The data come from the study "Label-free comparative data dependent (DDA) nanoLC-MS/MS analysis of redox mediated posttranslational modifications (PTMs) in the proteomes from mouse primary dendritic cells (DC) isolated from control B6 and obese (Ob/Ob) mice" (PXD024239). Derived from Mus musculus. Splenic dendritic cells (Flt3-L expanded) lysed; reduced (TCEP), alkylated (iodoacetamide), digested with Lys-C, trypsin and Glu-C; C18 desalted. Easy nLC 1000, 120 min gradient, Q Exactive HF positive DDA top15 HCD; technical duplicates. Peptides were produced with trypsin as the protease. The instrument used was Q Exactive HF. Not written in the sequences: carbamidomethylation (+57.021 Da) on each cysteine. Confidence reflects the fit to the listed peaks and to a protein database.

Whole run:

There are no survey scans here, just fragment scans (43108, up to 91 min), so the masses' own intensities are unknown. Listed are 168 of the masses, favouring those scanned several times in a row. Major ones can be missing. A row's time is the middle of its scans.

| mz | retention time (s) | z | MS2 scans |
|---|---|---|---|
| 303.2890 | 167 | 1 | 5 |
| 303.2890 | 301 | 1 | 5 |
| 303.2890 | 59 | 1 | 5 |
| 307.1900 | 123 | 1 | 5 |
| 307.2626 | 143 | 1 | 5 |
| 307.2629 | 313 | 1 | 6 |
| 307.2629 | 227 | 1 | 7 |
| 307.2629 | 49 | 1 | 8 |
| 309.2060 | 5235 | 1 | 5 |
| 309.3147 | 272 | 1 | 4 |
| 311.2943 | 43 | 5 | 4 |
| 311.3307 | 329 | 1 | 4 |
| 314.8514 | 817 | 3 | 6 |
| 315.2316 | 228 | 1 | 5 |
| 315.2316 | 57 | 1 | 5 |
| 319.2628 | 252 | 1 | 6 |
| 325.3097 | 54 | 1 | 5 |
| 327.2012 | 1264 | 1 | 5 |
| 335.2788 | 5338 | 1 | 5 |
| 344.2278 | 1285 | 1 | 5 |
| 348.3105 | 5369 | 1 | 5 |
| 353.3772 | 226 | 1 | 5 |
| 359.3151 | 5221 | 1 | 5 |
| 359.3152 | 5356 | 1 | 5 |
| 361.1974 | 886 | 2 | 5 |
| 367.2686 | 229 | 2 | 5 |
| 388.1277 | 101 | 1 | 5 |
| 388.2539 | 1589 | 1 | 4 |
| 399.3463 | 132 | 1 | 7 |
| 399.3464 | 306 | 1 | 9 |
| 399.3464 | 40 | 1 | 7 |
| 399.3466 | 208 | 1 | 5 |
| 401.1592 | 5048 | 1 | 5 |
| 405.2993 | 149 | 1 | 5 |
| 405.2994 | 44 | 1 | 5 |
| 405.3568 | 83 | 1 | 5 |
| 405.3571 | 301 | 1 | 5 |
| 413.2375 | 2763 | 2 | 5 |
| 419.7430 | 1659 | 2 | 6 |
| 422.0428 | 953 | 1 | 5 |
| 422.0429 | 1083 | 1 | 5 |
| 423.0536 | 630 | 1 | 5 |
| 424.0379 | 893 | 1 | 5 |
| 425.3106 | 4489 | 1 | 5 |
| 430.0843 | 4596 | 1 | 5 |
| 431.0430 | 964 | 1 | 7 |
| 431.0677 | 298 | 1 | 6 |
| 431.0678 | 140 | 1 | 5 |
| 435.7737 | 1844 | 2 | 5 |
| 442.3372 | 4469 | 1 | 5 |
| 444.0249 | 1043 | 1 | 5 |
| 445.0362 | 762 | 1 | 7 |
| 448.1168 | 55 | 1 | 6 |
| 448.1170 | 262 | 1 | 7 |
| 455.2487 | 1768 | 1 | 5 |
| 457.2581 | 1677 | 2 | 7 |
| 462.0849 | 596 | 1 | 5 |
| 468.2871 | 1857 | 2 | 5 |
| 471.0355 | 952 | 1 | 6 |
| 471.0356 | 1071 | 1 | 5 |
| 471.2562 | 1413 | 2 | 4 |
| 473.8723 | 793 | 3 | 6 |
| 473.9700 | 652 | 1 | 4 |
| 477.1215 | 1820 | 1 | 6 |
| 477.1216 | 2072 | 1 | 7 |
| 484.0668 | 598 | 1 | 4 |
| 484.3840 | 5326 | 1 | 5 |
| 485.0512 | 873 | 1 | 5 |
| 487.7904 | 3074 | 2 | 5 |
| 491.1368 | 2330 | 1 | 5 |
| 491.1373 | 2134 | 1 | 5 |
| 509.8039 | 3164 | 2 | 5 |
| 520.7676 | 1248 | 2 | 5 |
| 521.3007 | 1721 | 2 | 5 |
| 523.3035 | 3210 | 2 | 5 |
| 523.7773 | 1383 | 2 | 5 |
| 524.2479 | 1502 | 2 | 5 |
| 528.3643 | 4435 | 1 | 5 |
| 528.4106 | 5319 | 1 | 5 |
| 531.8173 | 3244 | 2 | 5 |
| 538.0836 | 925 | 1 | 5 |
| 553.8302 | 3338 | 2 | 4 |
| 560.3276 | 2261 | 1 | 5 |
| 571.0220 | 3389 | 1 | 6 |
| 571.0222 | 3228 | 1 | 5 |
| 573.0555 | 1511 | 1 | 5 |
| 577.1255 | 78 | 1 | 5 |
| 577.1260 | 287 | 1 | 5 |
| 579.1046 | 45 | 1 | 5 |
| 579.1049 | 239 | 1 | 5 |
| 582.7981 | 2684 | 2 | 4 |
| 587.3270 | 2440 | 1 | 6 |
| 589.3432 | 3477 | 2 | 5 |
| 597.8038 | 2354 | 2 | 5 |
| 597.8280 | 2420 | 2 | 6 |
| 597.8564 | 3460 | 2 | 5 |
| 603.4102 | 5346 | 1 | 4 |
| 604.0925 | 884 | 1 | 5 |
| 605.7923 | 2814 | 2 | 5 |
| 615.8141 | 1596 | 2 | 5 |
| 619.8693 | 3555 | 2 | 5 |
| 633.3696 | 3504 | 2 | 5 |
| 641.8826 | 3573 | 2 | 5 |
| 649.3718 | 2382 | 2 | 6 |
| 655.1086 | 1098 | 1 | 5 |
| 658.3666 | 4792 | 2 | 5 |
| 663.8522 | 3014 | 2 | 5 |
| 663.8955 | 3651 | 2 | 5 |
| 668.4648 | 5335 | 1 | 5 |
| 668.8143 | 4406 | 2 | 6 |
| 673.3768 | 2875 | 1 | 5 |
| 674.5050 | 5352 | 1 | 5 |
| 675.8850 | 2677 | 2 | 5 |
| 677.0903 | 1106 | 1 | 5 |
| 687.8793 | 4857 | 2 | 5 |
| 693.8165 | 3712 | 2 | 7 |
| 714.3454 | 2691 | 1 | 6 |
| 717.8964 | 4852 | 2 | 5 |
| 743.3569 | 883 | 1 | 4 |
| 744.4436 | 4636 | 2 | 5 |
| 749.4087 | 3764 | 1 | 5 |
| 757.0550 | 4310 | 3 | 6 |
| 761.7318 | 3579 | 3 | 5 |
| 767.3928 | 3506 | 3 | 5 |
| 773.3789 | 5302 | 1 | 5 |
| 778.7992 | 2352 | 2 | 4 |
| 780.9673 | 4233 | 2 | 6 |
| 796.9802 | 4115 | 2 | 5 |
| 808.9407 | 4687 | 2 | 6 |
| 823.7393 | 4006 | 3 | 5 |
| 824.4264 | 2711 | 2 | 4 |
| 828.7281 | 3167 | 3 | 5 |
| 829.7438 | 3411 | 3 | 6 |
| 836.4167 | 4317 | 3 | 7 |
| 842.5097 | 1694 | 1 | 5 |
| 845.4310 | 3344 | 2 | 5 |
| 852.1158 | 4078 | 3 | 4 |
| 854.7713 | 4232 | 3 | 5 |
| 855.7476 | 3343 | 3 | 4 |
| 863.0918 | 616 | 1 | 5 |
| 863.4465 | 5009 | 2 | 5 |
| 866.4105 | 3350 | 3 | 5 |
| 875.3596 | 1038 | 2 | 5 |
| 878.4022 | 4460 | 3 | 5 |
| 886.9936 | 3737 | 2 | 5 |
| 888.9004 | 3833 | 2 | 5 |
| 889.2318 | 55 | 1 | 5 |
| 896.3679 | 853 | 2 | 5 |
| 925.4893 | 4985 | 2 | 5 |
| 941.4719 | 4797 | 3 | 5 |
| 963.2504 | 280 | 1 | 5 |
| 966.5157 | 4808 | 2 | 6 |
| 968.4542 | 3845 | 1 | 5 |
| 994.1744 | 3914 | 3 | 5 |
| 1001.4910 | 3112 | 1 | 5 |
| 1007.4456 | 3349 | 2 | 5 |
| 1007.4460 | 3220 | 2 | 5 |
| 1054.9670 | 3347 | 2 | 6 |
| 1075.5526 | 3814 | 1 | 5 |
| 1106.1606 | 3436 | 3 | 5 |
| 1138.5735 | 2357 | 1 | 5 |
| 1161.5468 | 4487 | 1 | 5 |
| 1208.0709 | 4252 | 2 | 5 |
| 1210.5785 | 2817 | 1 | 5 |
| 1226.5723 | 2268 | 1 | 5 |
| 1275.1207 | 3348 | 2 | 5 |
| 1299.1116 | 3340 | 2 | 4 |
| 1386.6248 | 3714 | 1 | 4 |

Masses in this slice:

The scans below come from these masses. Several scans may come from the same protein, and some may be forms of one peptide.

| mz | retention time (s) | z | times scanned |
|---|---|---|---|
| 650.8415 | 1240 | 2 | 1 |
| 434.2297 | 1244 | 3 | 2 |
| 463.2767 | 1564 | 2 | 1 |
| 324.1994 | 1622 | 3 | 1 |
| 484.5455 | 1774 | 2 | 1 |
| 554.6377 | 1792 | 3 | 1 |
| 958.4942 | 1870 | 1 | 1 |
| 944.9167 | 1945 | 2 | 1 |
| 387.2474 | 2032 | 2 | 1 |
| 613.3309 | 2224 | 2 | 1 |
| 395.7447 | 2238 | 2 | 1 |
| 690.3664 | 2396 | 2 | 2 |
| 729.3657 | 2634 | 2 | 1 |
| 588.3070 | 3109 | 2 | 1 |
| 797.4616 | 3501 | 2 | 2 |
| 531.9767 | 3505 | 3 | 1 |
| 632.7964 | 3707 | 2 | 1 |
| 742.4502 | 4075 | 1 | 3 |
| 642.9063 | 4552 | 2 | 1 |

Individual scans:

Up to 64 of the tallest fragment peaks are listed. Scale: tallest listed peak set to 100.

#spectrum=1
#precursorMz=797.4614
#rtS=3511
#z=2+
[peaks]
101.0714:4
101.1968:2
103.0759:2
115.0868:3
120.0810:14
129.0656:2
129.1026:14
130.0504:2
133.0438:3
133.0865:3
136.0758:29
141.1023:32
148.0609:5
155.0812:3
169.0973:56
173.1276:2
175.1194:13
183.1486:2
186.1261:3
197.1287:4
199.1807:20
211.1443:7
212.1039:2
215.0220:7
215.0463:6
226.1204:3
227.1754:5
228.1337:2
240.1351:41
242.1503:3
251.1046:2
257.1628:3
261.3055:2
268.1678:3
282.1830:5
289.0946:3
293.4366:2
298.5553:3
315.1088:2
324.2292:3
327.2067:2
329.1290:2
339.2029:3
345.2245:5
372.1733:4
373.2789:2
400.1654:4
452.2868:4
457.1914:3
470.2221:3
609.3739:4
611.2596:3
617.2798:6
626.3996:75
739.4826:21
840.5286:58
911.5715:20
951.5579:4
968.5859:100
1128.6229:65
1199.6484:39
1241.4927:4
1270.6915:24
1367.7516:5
Annotation: y1 175.12, y3 345.22, y6 626.40, y7 739.48, y8 840.53, y9 911.57, y10 968.59, y11 1128.62, y12 1199.65, y13 1270.69, y14 1367.75, b2 227.18, b3 324.23, y6-17 609.37, y10-17 951.56, a2 199.18, int. GA-28 101.07, int. GA 129.07, int. PA-28 141.10, int. PA 169.10, int. IP-28 183.15, int. IP 211.14, int. PAA 240.14, int. ALG 242.15, int. IPA 282.18, int. ACG 289.09, int. PALG 339.20, int. PAAC 400.17, int. PALGL 452.29, C(cam) immonium 133.04
Leading candidate: LIPAACGATLPALGLR
Confidence: very strong, 99%
Protein: Valine--tRNA ligase (Vars1, Q9Z1Q9)

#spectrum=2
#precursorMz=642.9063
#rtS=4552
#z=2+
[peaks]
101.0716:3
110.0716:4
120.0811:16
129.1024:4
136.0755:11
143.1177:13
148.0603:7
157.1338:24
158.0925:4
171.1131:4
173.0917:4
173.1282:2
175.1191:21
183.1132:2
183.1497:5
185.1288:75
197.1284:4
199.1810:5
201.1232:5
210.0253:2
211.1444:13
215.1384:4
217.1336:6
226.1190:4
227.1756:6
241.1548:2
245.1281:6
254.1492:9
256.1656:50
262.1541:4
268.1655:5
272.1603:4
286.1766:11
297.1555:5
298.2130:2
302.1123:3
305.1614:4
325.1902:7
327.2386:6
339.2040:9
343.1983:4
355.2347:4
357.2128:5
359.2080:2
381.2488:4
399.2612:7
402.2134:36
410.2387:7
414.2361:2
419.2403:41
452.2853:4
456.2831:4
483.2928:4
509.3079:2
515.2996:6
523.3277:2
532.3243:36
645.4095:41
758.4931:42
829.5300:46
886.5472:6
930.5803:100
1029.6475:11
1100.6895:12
Annotation: y1 175.12, y3 419.24, y4 532.32, y5 645.41, y6 758.49, y7 829.53, y8 930.58, y9 1029.65, y10 1100.69, b2 185.13, b3 256.17, b4 355.23, b5 456.28, y1-17 158.09, y2-17 305.16, y3-17 402.21, y4-17 515.30, b6-18 509.31, a2 157.13, a4 327.24, int. AV-28 143.12, int. AV 171.11, int. TA 173.09, int. VT-28 173.13, int. VT-18 183.11, int. LP-28 183.15, int. LL-28 199.18, int. VT 201.12, int. LP 211.14, int. PF-28 217.13, int. LL 227.18, int. PF 245.13, int. AVT-18 254.15, int. TAL-18 268.17, int. AVT 272.16, int. TAL 286.18, int. ALL 298.21, int. AAVT 343.20, int. TALL 399.26, F immonium 120.08
Leading candidate: LAAVTALLLPFR
Confidence: very strong, 99%
Protein: Valine--tRNA ligase (Vars1, Q9Z1Q9)

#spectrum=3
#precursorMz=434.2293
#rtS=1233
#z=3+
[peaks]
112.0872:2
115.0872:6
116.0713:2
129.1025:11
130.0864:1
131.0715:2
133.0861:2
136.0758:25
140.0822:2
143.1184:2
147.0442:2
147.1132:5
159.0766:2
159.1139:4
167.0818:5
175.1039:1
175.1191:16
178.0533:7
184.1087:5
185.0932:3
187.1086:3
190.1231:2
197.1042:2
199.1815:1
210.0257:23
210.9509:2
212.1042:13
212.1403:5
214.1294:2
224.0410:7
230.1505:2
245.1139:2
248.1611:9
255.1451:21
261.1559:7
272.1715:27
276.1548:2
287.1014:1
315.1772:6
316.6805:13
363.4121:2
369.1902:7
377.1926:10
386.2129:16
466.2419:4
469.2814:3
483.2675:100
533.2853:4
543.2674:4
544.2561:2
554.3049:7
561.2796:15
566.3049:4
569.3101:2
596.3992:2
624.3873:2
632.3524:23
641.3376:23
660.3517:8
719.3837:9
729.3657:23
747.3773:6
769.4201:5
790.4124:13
Annotation: y1 175.12, y2 272.17, y3 386.21, y4 483.27, y5 554.30, y6 641.34, y11^2 569.31, b3 377.19, b5 561.28, b6 660.35, b7 747.38, y2-17 255.15, y3-17 369.19, y4-17 466.24, b5-18 543.27, b5-17 544.26, b7-18 729.37, a5 533.29, a6 632.35, a7 719.38, int. SA 159.08, int. SV-28 159.11, int. PS-18 167.08, int. PN-28 184.11, int. PS 185.09, int. SV 187.11, int. PN 212.10, int. GR 214.13, R-17 immonium 112.09, Y immonium 136.08
Leading candidate: YGRPSVSAPNPR
Confidence: very strong, 99%
Protein: Valine--tRNA ligase (Vars1, Q9Z1Q9)

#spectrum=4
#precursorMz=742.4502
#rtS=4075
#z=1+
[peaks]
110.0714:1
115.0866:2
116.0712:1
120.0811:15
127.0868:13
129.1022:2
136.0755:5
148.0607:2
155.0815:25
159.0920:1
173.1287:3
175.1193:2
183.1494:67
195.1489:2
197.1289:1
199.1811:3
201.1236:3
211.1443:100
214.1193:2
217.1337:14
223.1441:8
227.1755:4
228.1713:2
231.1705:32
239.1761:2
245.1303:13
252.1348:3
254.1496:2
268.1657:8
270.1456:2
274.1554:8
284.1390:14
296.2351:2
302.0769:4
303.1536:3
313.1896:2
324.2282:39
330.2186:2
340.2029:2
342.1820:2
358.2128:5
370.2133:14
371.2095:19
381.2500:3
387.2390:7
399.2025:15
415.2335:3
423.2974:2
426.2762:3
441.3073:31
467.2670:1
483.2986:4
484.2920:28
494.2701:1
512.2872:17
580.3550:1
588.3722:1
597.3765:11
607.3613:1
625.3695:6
Annotation: y2 231.17, y4 441.31, y5 588.37, b2 155.08, b4 399.20, b5 512.29, b6 625.37, y4-18 423.30, b6-18 607.36, a2 127.09, a3 274.16, a4 371.21, a5 484.29, a6 597.38, int. PII 324.23, int. PFP 342.18, int. FPI 358.21, F immonium 120.08
Leading candidate: GPFPIIV
Confidence: very strong, 99%
Protein: Beta-casein (CSN2, P02666, Bos taurus), a common contaminant

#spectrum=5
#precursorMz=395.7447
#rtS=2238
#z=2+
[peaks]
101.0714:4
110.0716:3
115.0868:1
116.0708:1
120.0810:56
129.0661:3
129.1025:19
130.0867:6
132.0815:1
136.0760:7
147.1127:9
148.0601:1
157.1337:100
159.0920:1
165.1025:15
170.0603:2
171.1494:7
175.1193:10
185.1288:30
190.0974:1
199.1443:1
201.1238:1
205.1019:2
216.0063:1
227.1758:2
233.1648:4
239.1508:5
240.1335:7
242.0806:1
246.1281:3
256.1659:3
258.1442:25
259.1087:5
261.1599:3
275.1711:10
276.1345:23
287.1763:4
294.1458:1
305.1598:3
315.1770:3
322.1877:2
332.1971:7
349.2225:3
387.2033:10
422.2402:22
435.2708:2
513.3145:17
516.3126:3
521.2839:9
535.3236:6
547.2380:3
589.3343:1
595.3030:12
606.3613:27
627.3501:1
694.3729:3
Annotation: y1 147.11, y2 275.17, y3 422.24, y4 535.32, y5 606.36, b2 185.13, b3 256.17, b5 516.31, y1-18 129.10, y1-17 130.09, y2-17 258.14, y5-17 589.33, b6-17 627.35, a2 157.13, int. LF-28 233.16, int. LF 261.16, int. FQ 276.13, int. ALF 332.20, Q immonium 101.07, F immonium 120.08
Leading candidate: AIALFQK
Confidence: very strong, 98%
Protein: Valine--tRNA ligase (Vars1, Q9Z1Q9)

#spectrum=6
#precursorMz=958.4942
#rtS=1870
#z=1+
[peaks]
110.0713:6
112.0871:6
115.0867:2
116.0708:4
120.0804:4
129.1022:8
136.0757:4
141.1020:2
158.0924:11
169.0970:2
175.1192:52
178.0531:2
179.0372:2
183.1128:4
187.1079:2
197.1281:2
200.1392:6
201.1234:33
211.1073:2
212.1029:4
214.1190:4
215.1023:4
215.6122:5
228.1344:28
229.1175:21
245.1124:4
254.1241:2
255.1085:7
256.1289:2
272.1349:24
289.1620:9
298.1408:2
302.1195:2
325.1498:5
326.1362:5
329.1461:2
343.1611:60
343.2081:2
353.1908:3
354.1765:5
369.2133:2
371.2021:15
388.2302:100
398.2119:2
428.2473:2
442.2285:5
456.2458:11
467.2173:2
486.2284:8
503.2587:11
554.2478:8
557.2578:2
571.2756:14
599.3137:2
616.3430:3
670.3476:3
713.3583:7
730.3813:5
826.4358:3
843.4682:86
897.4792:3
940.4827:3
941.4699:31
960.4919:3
Annotation: y1 175.12, y2 289.16, y3 388.23, y4 503.26, y5 616.34, y6 730.38, y7 843.47, b2 229.12, b3 343.16, b4 456.25, b5 571.28, b6 670.35, y4-17 486.23, y5-17 599.31, y6-17 713.36, y7-17 826.44, b5-17 554.25, a2 201.12, a4 428.25, precursor-18 940.48, precursor-17 941.47, int. DV-28 187.11, int. IN-28 200.14, int. VN 214.12, int. DV 215.10, int. IN 228.13, int. DVN 329.15, int. NLDV 442.23, R-17 immonium 112.09
Leading candidate: DINLDVNR
Confidence: very strong, 99%
Protein: Valine--tRNA ligase (Vars1, Q9Z1Q9)

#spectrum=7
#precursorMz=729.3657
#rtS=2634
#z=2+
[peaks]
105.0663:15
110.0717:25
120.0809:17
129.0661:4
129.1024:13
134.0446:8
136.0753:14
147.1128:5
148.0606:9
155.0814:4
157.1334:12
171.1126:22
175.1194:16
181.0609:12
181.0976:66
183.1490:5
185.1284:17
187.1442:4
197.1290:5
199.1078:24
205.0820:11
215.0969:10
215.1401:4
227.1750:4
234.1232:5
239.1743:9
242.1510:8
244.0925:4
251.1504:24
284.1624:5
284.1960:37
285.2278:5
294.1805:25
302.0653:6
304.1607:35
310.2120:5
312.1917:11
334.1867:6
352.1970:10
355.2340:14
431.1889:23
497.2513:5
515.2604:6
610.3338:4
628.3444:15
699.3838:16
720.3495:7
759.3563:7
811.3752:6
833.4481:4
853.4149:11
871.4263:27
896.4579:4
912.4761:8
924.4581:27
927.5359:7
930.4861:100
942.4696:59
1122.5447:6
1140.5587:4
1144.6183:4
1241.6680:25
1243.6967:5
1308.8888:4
Annotation: y1 134.04, y2 205.08, y8 759.36, b2 251.15, b3 352.20, b4 515.26, b5 628.34, b6 699.38, b8 871.43, b9 942.47, b11 1140.56, b3-18 334.19, b4-18 497.25, b5-18 610.33, b8-18 853.41, b9-18 924.46, b11-18 1122.54, int. LAG 242.15, int. AGD 244.09, int. PTL-18 294.18, int. PTL 312.19, H immonium 110.07, Y immonium 136.08
Leading candidate: LHTYLAGDAPTLAD
Confidence: very strong, 99%
Protein: Valine--tRNA ligase (Vars1, Q9Z1Q9)

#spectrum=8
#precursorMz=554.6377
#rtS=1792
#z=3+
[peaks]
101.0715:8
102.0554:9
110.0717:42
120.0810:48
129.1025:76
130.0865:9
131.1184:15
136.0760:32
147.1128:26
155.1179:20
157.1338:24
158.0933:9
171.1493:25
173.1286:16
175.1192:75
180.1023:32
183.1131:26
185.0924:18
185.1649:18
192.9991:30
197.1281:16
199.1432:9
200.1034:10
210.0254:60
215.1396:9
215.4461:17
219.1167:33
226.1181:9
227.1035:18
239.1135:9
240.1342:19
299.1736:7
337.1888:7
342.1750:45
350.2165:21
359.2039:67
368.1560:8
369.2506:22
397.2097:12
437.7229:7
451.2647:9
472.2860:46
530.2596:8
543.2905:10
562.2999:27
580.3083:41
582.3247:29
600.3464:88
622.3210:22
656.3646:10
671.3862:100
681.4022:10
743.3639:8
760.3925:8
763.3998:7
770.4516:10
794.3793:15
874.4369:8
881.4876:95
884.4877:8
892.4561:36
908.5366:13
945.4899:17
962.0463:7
Annotation: y1 175.12, y3 359.20, y3^2 180.10, y4 472.29, y5 600.35, y6 671.39, y7 770.45, y8 884.49, b3 350.22, b4 451.26, b5 580.31, b8 892.46, y1-17 158.09, y3-17 342.18, y5-18 582.32, b5-18 562.30, b7-18 760.39, b8-18 874.44, b8-18^2 437.72, a2 185.16, int. PS 185.09, int. AQ 200.10, int. EP 227.10, int. HT 239.11, int. VAQ 299.17, int. HTE 368.16, Q immonium 101.07, E immonium 102.06, H immonium 110.07
Leading candidate: LVHTEPTNVAQLPSR
Confidence: very strong, 99%
Protein: Twinfilin-2 (Twf2, Q9Z0P5)

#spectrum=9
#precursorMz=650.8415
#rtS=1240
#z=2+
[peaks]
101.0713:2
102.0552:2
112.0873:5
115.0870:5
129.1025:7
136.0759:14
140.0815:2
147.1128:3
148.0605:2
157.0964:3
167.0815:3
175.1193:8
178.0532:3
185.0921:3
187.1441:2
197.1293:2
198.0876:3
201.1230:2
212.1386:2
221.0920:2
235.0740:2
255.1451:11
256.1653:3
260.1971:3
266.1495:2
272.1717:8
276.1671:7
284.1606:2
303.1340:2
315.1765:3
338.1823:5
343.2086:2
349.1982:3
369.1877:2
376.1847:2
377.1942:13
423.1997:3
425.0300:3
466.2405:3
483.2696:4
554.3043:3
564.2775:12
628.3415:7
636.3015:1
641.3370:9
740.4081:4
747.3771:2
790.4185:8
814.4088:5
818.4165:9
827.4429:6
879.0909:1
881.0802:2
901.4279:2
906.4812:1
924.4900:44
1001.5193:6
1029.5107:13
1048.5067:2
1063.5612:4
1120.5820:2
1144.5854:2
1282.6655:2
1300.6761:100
Same neutral mass as scan 3, at another charge and at about the same time. The peaks in common include that scan's b3, b7, y1, y2, y4, y5 and y6.
Annotation: y1 175.12, y2 272.17, y4 483.27, y5 554.30, y6 641.34, y7 740.41, y8 827.44, y9 924.49, b2 221.09, b3 377.19, b7 747.38, b8 818.42, b10 1029.51, y2-17 255.15, y3-17 369.19, y4-17 466.24, y9-18 906.48, y10-17 1063.56, y11-17 1120.58, a3 349.20, a8 790.42, a10 1001.52, precursor 1300.68, int. PS-28 157.10, int. PS-18 167.08, int. PS 185.09, int. PSV-18 266.15, int. PSV 284.16, R-17 immonium 112.09, Y immonium 136.08
Leading candidate: YGRPSVSAPNPR
Confidence: very strong, 99%
Protein: Valine--tRNA ligase (Vars1, Q9Z1Q9)

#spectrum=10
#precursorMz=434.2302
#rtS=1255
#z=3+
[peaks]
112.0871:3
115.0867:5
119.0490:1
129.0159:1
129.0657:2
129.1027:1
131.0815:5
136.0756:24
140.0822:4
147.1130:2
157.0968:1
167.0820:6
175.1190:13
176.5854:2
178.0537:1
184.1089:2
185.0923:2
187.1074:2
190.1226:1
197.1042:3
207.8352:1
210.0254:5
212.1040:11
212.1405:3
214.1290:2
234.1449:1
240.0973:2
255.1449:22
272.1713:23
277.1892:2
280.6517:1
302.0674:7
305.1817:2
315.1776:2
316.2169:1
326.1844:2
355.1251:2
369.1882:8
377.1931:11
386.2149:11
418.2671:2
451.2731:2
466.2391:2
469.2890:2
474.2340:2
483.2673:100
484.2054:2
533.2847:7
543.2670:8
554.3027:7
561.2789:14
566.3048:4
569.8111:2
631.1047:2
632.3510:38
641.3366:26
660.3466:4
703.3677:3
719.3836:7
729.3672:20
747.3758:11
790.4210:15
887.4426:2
Same neutral mass as scan 9, in a different charge state and at about the same time. Recurring here: scan 9's b3, b7, y1, y2, y4, y5 and y6.
Annotation: y1 175.12, y2 272.17, y3 386.21, y4 483.27, y5 554.30, y6 641.34, b3 377.19, b5 561.28, b6 660.35, b7 747.38, y2-17 255.14, y3-17 369.19, y4-17 466.24, b5-18 543.27, b7-18 729.37, a5 533.28, a6 632.35, a7 719.38, int. PS-28 157.10, int. PS-18 167.08, int. PN-28 184.11, int. PS 185.09, int. SV 187.11, int. PN 212.10, int. GR 214.13, R-17 immonium 112.09, Y immonium 136.08
Leading candidate: YGRPSVSAPNPR
Confidence: very strong, 99%
Protein: Valine--tRNA ligase (Vars1, Q9Z1Q9)

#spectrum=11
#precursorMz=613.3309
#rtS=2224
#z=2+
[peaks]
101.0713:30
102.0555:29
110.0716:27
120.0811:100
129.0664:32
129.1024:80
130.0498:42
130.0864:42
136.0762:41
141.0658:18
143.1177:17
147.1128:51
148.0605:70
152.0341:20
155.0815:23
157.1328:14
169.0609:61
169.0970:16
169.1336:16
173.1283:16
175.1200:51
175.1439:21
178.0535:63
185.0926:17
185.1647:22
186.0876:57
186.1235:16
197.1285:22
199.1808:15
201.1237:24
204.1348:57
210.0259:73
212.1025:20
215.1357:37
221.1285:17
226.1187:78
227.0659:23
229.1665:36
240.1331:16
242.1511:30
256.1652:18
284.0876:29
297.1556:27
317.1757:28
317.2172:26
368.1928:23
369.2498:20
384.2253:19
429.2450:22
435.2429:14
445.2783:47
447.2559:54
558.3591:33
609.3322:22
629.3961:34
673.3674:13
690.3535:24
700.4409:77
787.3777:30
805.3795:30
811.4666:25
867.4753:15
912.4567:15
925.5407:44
Annotation: y1 147.11, y2 204.13, y3 317.22, y5 445.28, y6 558.36, y7 629.40, y8 700.44, y10 925.54, b2 186.09, y1-18 129.10, y1-17 130.09, y2-18 186.12, y9-17 811.47, b2-17 169.06, b3-17 284.09, int. ALG 242.15, int. AAL 256.17, int. PQA 297.16, int. PQAA 368.19, int. QAAL 384.23, Q immonium 101.07
Leading candidate: GQDPQAALGALGK
Confidence: very strong, 99%
Protein: Valine--tRNA ligase (Vars1, Q9Z1Q9)

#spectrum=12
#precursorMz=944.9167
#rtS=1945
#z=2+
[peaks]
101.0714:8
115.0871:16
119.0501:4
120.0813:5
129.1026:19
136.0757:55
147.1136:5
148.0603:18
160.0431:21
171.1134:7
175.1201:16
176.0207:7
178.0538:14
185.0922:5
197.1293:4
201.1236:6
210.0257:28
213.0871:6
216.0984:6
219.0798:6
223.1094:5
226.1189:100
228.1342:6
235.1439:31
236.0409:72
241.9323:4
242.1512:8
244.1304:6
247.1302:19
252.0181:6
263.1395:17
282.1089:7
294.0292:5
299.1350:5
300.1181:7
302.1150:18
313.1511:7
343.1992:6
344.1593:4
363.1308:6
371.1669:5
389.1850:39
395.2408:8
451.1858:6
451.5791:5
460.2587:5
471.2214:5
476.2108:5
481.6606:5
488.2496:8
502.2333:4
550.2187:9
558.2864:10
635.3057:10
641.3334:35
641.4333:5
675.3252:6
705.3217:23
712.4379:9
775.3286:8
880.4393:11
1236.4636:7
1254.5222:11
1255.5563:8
Annotation: y1 148.06, y2 247.13, y5 635.31, b2 244.13, b3 343.20, b6 558.29, b7 705.32, b12 1254.52, b2-18 226.12, int. SGA 216.10, int. PDS-18 282.11, int. PDS 300.12, int. SPQ 313.15, int. SGAM(+15.99) 363.13, int. PQY 389.19, int. YSPQ 476.21, int. PQYV 488.25, int. PDSYS 550.22, Q immonium 101.07, Y immonium 136.08
Leading candidate: KDVSGAM(+15.99)PDSYSPQYVE
Confidence: moderate, 80%
Protein: Valine--tRNA ligase (Vars1, Q9Z1Q9), if the peptide is right

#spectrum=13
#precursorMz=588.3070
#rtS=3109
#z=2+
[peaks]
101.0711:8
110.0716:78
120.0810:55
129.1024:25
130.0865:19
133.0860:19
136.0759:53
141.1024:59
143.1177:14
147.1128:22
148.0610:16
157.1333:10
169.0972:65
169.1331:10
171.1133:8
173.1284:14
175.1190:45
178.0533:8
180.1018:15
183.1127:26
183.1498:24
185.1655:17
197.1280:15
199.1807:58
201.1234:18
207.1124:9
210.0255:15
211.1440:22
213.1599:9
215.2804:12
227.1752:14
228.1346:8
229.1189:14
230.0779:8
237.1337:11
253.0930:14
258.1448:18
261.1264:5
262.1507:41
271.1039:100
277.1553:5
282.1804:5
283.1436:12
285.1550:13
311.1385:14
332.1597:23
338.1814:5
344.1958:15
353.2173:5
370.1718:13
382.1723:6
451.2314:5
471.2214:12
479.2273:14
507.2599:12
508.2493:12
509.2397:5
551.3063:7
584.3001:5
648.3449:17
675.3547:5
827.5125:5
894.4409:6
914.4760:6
Annotation: y2 271.10, y3 370.17, y4 471.22, y5 584.30, y7 894.44, b2 211.14, b3 282.18, y2-18 253.09, a2 183.15, int. PAY 332.16, int. TVH 338.18, int. PAYF 479.23, H immonium 110.07, F immonium 120.08, Y immonium 136.08
Leading candidate: IPAYFITVHD
Confidence: very strong, 99%
Protein: Valine--tRNA ligase (Vars1, Q9Z1Q9)

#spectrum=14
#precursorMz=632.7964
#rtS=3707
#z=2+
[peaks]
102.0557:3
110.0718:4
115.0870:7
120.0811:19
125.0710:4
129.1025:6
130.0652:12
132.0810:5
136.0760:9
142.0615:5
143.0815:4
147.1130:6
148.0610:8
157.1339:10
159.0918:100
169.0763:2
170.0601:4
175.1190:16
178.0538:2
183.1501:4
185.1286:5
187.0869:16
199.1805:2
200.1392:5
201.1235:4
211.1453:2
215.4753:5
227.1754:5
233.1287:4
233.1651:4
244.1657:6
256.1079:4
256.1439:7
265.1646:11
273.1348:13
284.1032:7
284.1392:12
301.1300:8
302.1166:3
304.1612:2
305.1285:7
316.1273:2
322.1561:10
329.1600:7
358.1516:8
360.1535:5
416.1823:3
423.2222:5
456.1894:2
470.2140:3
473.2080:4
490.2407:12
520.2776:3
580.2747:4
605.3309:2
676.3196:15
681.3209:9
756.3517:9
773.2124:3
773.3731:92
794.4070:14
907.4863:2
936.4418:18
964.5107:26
Annotation: y1 175.12, y2 304.16, y3 490.24, y4 676.32, y5 773.37, y6 936.44, b2 143.08, b3 329.16, y5-17 756.35, b2-18 125.07, a2 115.09, int. PW-28 256.14, int. PW 284.14, int. WE 316.13, E immonium 102.06, Y immonium 136.08, W immonium 159.09
Leading candidate: AAWYPWWER
Confidence: very strong, 99%
Protein: Valine--tRNA ligase (Vars1, Q9Z1Q9)

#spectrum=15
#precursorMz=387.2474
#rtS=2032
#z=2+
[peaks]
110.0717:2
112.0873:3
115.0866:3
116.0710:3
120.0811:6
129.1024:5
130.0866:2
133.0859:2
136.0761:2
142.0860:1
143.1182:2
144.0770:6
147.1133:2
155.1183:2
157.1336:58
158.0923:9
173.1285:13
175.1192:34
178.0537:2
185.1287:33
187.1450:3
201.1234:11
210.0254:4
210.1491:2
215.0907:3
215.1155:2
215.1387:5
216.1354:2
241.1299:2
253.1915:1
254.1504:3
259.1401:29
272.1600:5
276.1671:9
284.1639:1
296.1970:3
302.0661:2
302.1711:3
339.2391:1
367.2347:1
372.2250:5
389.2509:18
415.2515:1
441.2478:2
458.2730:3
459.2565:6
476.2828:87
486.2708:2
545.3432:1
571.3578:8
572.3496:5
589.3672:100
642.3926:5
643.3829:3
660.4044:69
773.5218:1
Annotation: y1 175.12, y2 276.17, y3 389.25, y4 476.28, y5 589.37, y6 660.40, b2 185.13, y1-17 158.09, y2-17 259.14, y3-17 372.23, y4-18 458.27, y4-17 459.26, y5-18 571.36, y6-18 642.39, y6-17 643.38, b4-18 367.23, a2 157.13, int. LS-28 173.13, int. IT-28 187.15, int. LS 201.12, int. IT 215.14, int. ALS-18 254.15, int. ALS 272.16, int. SIT 302.17, R-17 immonium 112.09
Leading candidate: LALSITR
Confidence: very strong, 99%
Protein: Valine--tRNA ligase (Vars1, Q9Z1Q9)

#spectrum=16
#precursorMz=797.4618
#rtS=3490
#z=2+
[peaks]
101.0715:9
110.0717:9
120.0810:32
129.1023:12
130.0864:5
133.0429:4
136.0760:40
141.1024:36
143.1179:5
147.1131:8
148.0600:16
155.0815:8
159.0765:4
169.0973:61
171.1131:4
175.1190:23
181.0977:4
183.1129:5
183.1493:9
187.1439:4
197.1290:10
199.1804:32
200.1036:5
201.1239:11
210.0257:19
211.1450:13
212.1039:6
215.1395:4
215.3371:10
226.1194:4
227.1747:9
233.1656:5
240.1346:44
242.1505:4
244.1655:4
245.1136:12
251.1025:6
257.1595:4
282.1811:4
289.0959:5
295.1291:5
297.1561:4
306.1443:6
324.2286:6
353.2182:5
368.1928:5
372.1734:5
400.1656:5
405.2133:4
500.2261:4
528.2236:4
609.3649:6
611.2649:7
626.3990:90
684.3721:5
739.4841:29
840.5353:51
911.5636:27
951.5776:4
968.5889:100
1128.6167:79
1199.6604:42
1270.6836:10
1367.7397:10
The same precursor as scan 1 and at about the same time. Recurring here: scan 1's y7, y8, y9, y10, y11, y12, y13 and y14.
Annotation: y1 175.12, y6 626.40, y7 739.48, y8 840.54, y9 911.56, y10 968.59, y11 1128.62, y12 1199.66, y13 1270.68, y14 1367.74, y14^2 684.37, b2 227.17, b3 324.23, y6-17 609.36, y10-17 951.58, a2 199.18, int. PA-28 141.10, int. LG-28 143.12, int. PA 169.10, int. LG 171.11, int. IP-28 183.15, int. TL-28 187.14, int. TL-18 197.13, int. IP 211.15, int. TL 215.14, int. PAA 240.13, int. ALG 242.15, int. IPA 282.18, int. ACG 289.10, int. IPAA 353.22, int. PAAC 400.17, int. PAACGA 528.22, C(cam) immonium 133.04
Leading candidate: LIPAACGATLPALGLR
Confidence: very strong, 99%
Protein: Valine--tRNA ligase (Vars1, Q9Z1Q9)

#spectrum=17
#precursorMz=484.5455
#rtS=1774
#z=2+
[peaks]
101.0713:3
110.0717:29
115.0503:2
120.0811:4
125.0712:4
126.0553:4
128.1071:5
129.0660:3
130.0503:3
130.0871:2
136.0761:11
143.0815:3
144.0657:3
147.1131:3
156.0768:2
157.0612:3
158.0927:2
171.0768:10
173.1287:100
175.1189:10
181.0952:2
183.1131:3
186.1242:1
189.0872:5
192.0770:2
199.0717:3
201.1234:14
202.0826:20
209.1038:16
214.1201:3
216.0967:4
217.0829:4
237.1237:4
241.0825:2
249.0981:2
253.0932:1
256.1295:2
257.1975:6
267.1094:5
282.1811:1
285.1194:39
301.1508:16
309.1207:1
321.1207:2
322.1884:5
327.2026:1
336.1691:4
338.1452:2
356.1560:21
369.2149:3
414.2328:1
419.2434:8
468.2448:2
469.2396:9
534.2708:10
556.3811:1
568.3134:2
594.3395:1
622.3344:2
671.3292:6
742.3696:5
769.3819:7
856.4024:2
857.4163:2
Annotation: none
Leading candidate: unknown

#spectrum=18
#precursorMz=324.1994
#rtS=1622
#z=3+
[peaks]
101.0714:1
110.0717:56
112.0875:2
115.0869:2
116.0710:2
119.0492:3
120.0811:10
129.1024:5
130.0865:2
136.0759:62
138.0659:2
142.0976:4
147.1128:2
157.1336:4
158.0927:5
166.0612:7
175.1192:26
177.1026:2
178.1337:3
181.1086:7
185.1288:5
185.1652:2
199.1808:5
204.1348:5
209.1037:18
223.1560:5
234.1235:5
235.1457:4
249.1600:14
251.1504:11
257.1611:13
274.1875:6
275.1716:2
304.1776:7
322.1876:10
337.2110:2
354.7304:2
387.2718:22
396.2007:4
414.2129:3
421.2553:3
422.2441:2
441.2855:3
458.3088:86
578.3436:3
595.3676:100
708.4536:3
Annotation: y1 175.12, y2 274.19, y3 387.27, y4 458.31, y5 595.37, y6 708.45, y6^2 354.73, y1-17 158.09, y2-17 257.16, y4-17 441.29, y5-17 578.34, a2 235.15, int. AI-28 157.13, int. HA-28 181.11, int. AI 185.13, int. HA 209.10, int. LH-28 223.16, int. LH 251.15, int. LHA 322.19, int. YLH 414.21, int. HAIV 421.26, H immonium 110.07, R-17 immonium 112.09, Y immonium 136.08
Leading candidate: VYLHAIVR
Confidence: very strong, 99%
Protein: Valine--tRNA ligase (Vars1, Q9Z1Q9)

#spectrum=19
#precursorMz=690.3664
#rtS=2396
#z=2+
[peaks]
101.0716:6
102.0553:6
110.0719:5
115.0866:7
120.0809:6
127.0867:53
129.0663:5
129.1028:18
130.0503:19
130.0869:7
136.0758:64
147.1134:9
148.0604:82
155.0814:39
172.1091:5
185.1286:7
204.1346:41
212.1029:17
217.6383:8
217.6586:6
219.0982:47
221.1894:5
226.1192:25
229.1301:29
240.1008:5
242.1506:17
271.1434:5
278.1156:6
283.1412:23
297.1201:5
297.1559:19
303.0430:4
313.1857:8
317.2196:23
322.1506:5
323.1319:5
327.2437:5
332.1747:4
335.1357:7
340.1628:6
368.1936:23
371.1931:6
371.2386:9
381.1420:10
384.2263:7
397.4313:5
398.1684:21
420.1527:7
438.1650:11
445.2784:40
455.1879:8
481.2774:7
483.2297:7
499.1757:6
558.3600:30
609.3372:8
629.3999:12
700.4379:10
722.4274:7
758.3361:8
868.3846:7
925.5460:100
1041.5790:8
Relative to scan 11, the neutral mass is about 154.07 Da heavier. The peaks in common include scan 11's y1, y2, y3, y5, y6, y7, y8 and y10. Shifted by that mass: scan 11's b2 to 340.16 (b4 here).
Annotation: y1 147.11, y2 204.13, y3 317.22, y5 445.28, y6 558.36, y7 629.40, y8 700.44, y10 925.55, b2 155.08, b3 212.10, b4 340.16, b5 455.19, y1-18 129.10, y1-17 130.09, b4-18 322.15, b4-17 323.13, b5-17 438.17, a2 127.09, int. GA 129.07, int. AL 185.13, int. PQ 226.12, int. ALG 242.15, int. PGQ 283.14, int. PQA 297.16, int. AALG 313.19, int. PQAA 368.19, int. QAAL 384.23, int. PGQD 398.17, int. PQAAL 481.28, Q immonium 101.07
Leading candidate: GPGQDPQAALGALGK
Confidence: very strong, 99%
Protein: Valine--tRNA ligase (Vars1, Q9Z1Q9)

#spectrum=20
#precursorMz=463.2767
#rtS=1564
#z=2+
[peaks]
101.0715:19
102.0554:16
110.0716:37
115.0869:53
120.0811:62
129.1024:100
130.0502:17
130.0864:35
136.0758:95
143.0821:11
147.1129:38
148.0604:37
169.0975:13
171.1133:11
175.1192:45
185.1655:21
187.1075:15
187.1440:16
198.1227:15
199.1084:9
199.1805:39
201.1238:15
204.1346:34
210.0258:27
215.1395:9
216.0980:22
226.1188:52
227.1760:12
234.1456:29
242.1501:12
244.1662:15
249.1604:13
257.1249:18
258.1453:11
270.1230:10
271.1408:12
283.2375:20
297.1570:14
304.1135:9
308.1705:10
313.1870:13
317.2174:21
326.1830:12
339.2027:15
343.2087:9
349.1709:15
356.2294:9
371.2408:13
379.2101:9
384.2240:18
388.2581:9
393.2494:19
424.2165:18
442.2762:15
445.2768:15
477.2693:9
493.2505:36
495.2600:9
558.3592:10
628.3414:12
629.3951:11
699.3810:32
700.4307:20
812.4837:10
Relative to scan 11, the neutral mass is about 300.11 Da lighter. The peaks in common include that scan's y1, y2, y3, y5, y6, y7 and y8.
Annotation: y1 147.11, y2 204.13, y3 317.22, y4 388.26, y5 445.28, y6 558.36, y7 629.40, y8 700.43, b2 226.12, b3 297.16, y1-18 129.10, y1-17 130.09, y2-17 187.11, a2 198.12, int. ALG 242.15, int. QAA 271.14, int. AALG 313.19, int. QAAL 384.22, Q immonium 101.07
Leading candidate: PQAALGALGK
Confidence: very strong, 99%
Protein: Valine--tRNA ligase (Vars1, Q9Z1Q9)

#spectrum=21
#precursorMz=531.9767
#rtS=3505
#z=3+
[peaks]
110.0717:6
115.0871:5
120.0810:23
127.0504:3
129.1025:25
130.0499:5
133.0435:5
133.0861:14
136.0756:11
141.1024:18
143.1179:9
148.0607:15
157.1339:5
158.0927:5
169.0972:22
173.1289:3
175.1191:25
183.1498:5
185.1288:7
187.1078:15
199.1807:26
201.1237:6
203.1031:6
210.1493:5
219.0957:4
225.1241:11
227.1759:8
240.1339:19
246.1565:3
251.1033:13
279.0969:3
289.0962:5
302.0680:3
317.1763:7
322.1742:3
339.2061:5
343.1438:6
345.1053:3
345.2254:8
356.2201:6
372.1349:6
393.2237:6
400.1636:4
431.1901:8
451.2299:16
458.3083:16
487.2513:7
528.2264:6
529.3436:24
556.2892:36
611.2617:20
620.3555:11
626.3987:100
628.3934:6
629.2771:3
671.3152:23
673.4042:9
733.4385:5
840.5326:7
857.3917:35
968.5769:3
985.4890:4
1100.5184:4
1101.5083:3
Same neutral mass as scan 1, in a different charge state and at about the same time. Shared peaks include that scan's b2, y1, y3, y6 and y8.
Annotation: y1 175.12, y3 345.23, y4 458.31, y5 529.34, y6 626.40, y8 840.53, b2 227.18, y1-17 158.09, a2 199.18, int. PAA 240.13, int. ACG 289.10, int. PAAC 400.16, int. PAACGA 528.23, C(cam) immonium 133.04
Leading candidate: LIPAACGATLPALGLR
Confidence: very strong, 99%
Protein: Valine--tRNA ligase (Vars1, Q9Z1Q9)

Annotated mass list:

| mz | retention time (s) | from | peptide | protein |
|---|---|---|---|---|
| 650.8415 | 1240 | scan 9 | YGRPSVSAPNPR | Vars1 |
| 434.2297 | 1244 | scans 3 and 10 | YGRPSVSAPNPR | Vars1 |
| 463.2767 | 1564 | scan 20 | PQAALGALGK | Vars1 |
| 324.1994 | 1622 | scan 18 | VYLHAIVR | Vars1 |
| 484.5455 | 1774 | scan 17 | no label | - |
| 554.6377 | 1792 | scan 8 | LVHTEPTNVAQLPSR | Twf2 |
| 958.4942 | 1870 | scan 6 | DINLDVNR | Vars1 |
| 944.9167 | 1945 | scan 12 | KDVSGAM(+15.99)PDSYSPQYVE (uncertain) | Vars1, if the peptide is right |
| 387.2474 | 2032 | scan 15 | LALSITR | Vars1 |
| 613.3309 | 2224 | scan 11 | GQDPQAALGALGK | Vars1 |
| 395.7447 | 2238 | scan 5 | AIALFQK | Vars1 |
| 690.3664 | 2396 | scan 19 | GPGQDPQAALGALGK | Vars1 |
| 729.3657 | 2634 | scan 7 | LHTYLAGDAPTLAD | Vars1 |
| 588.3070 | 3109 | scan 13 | IPAYFITVHD | Vars1 |
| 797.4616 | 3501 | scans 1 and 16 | LIPAACGATLPALGLR | Vars1 |
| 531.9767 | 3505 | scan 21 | LIPAACGATLPALGLR | Vars1 |
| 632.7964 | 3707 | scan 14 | AAWYPWWER | Vars1 |
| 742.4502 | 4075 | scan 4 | GPFPIIV | CSN2 of Bos taurus, a contaminant |
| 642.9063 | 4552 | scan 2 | LAAVTALLLPFR | Vars1 |

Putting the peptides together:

- Scans 1, 2, 3, 5, 6, 7, 9, 10, 11, 13, 14, 15, 16, 18, 19, 20 and 21: 13 peptides of Valine--tRNA ligase (Vars1, Q9Z1Q9). These scans cover residues 107-137, 148-173, 306-314, 322-333, 730-739, 848-855, 934-941, 1109-1115 and 1255-1261 of its 1263 residues. Scan 12 may belong here too.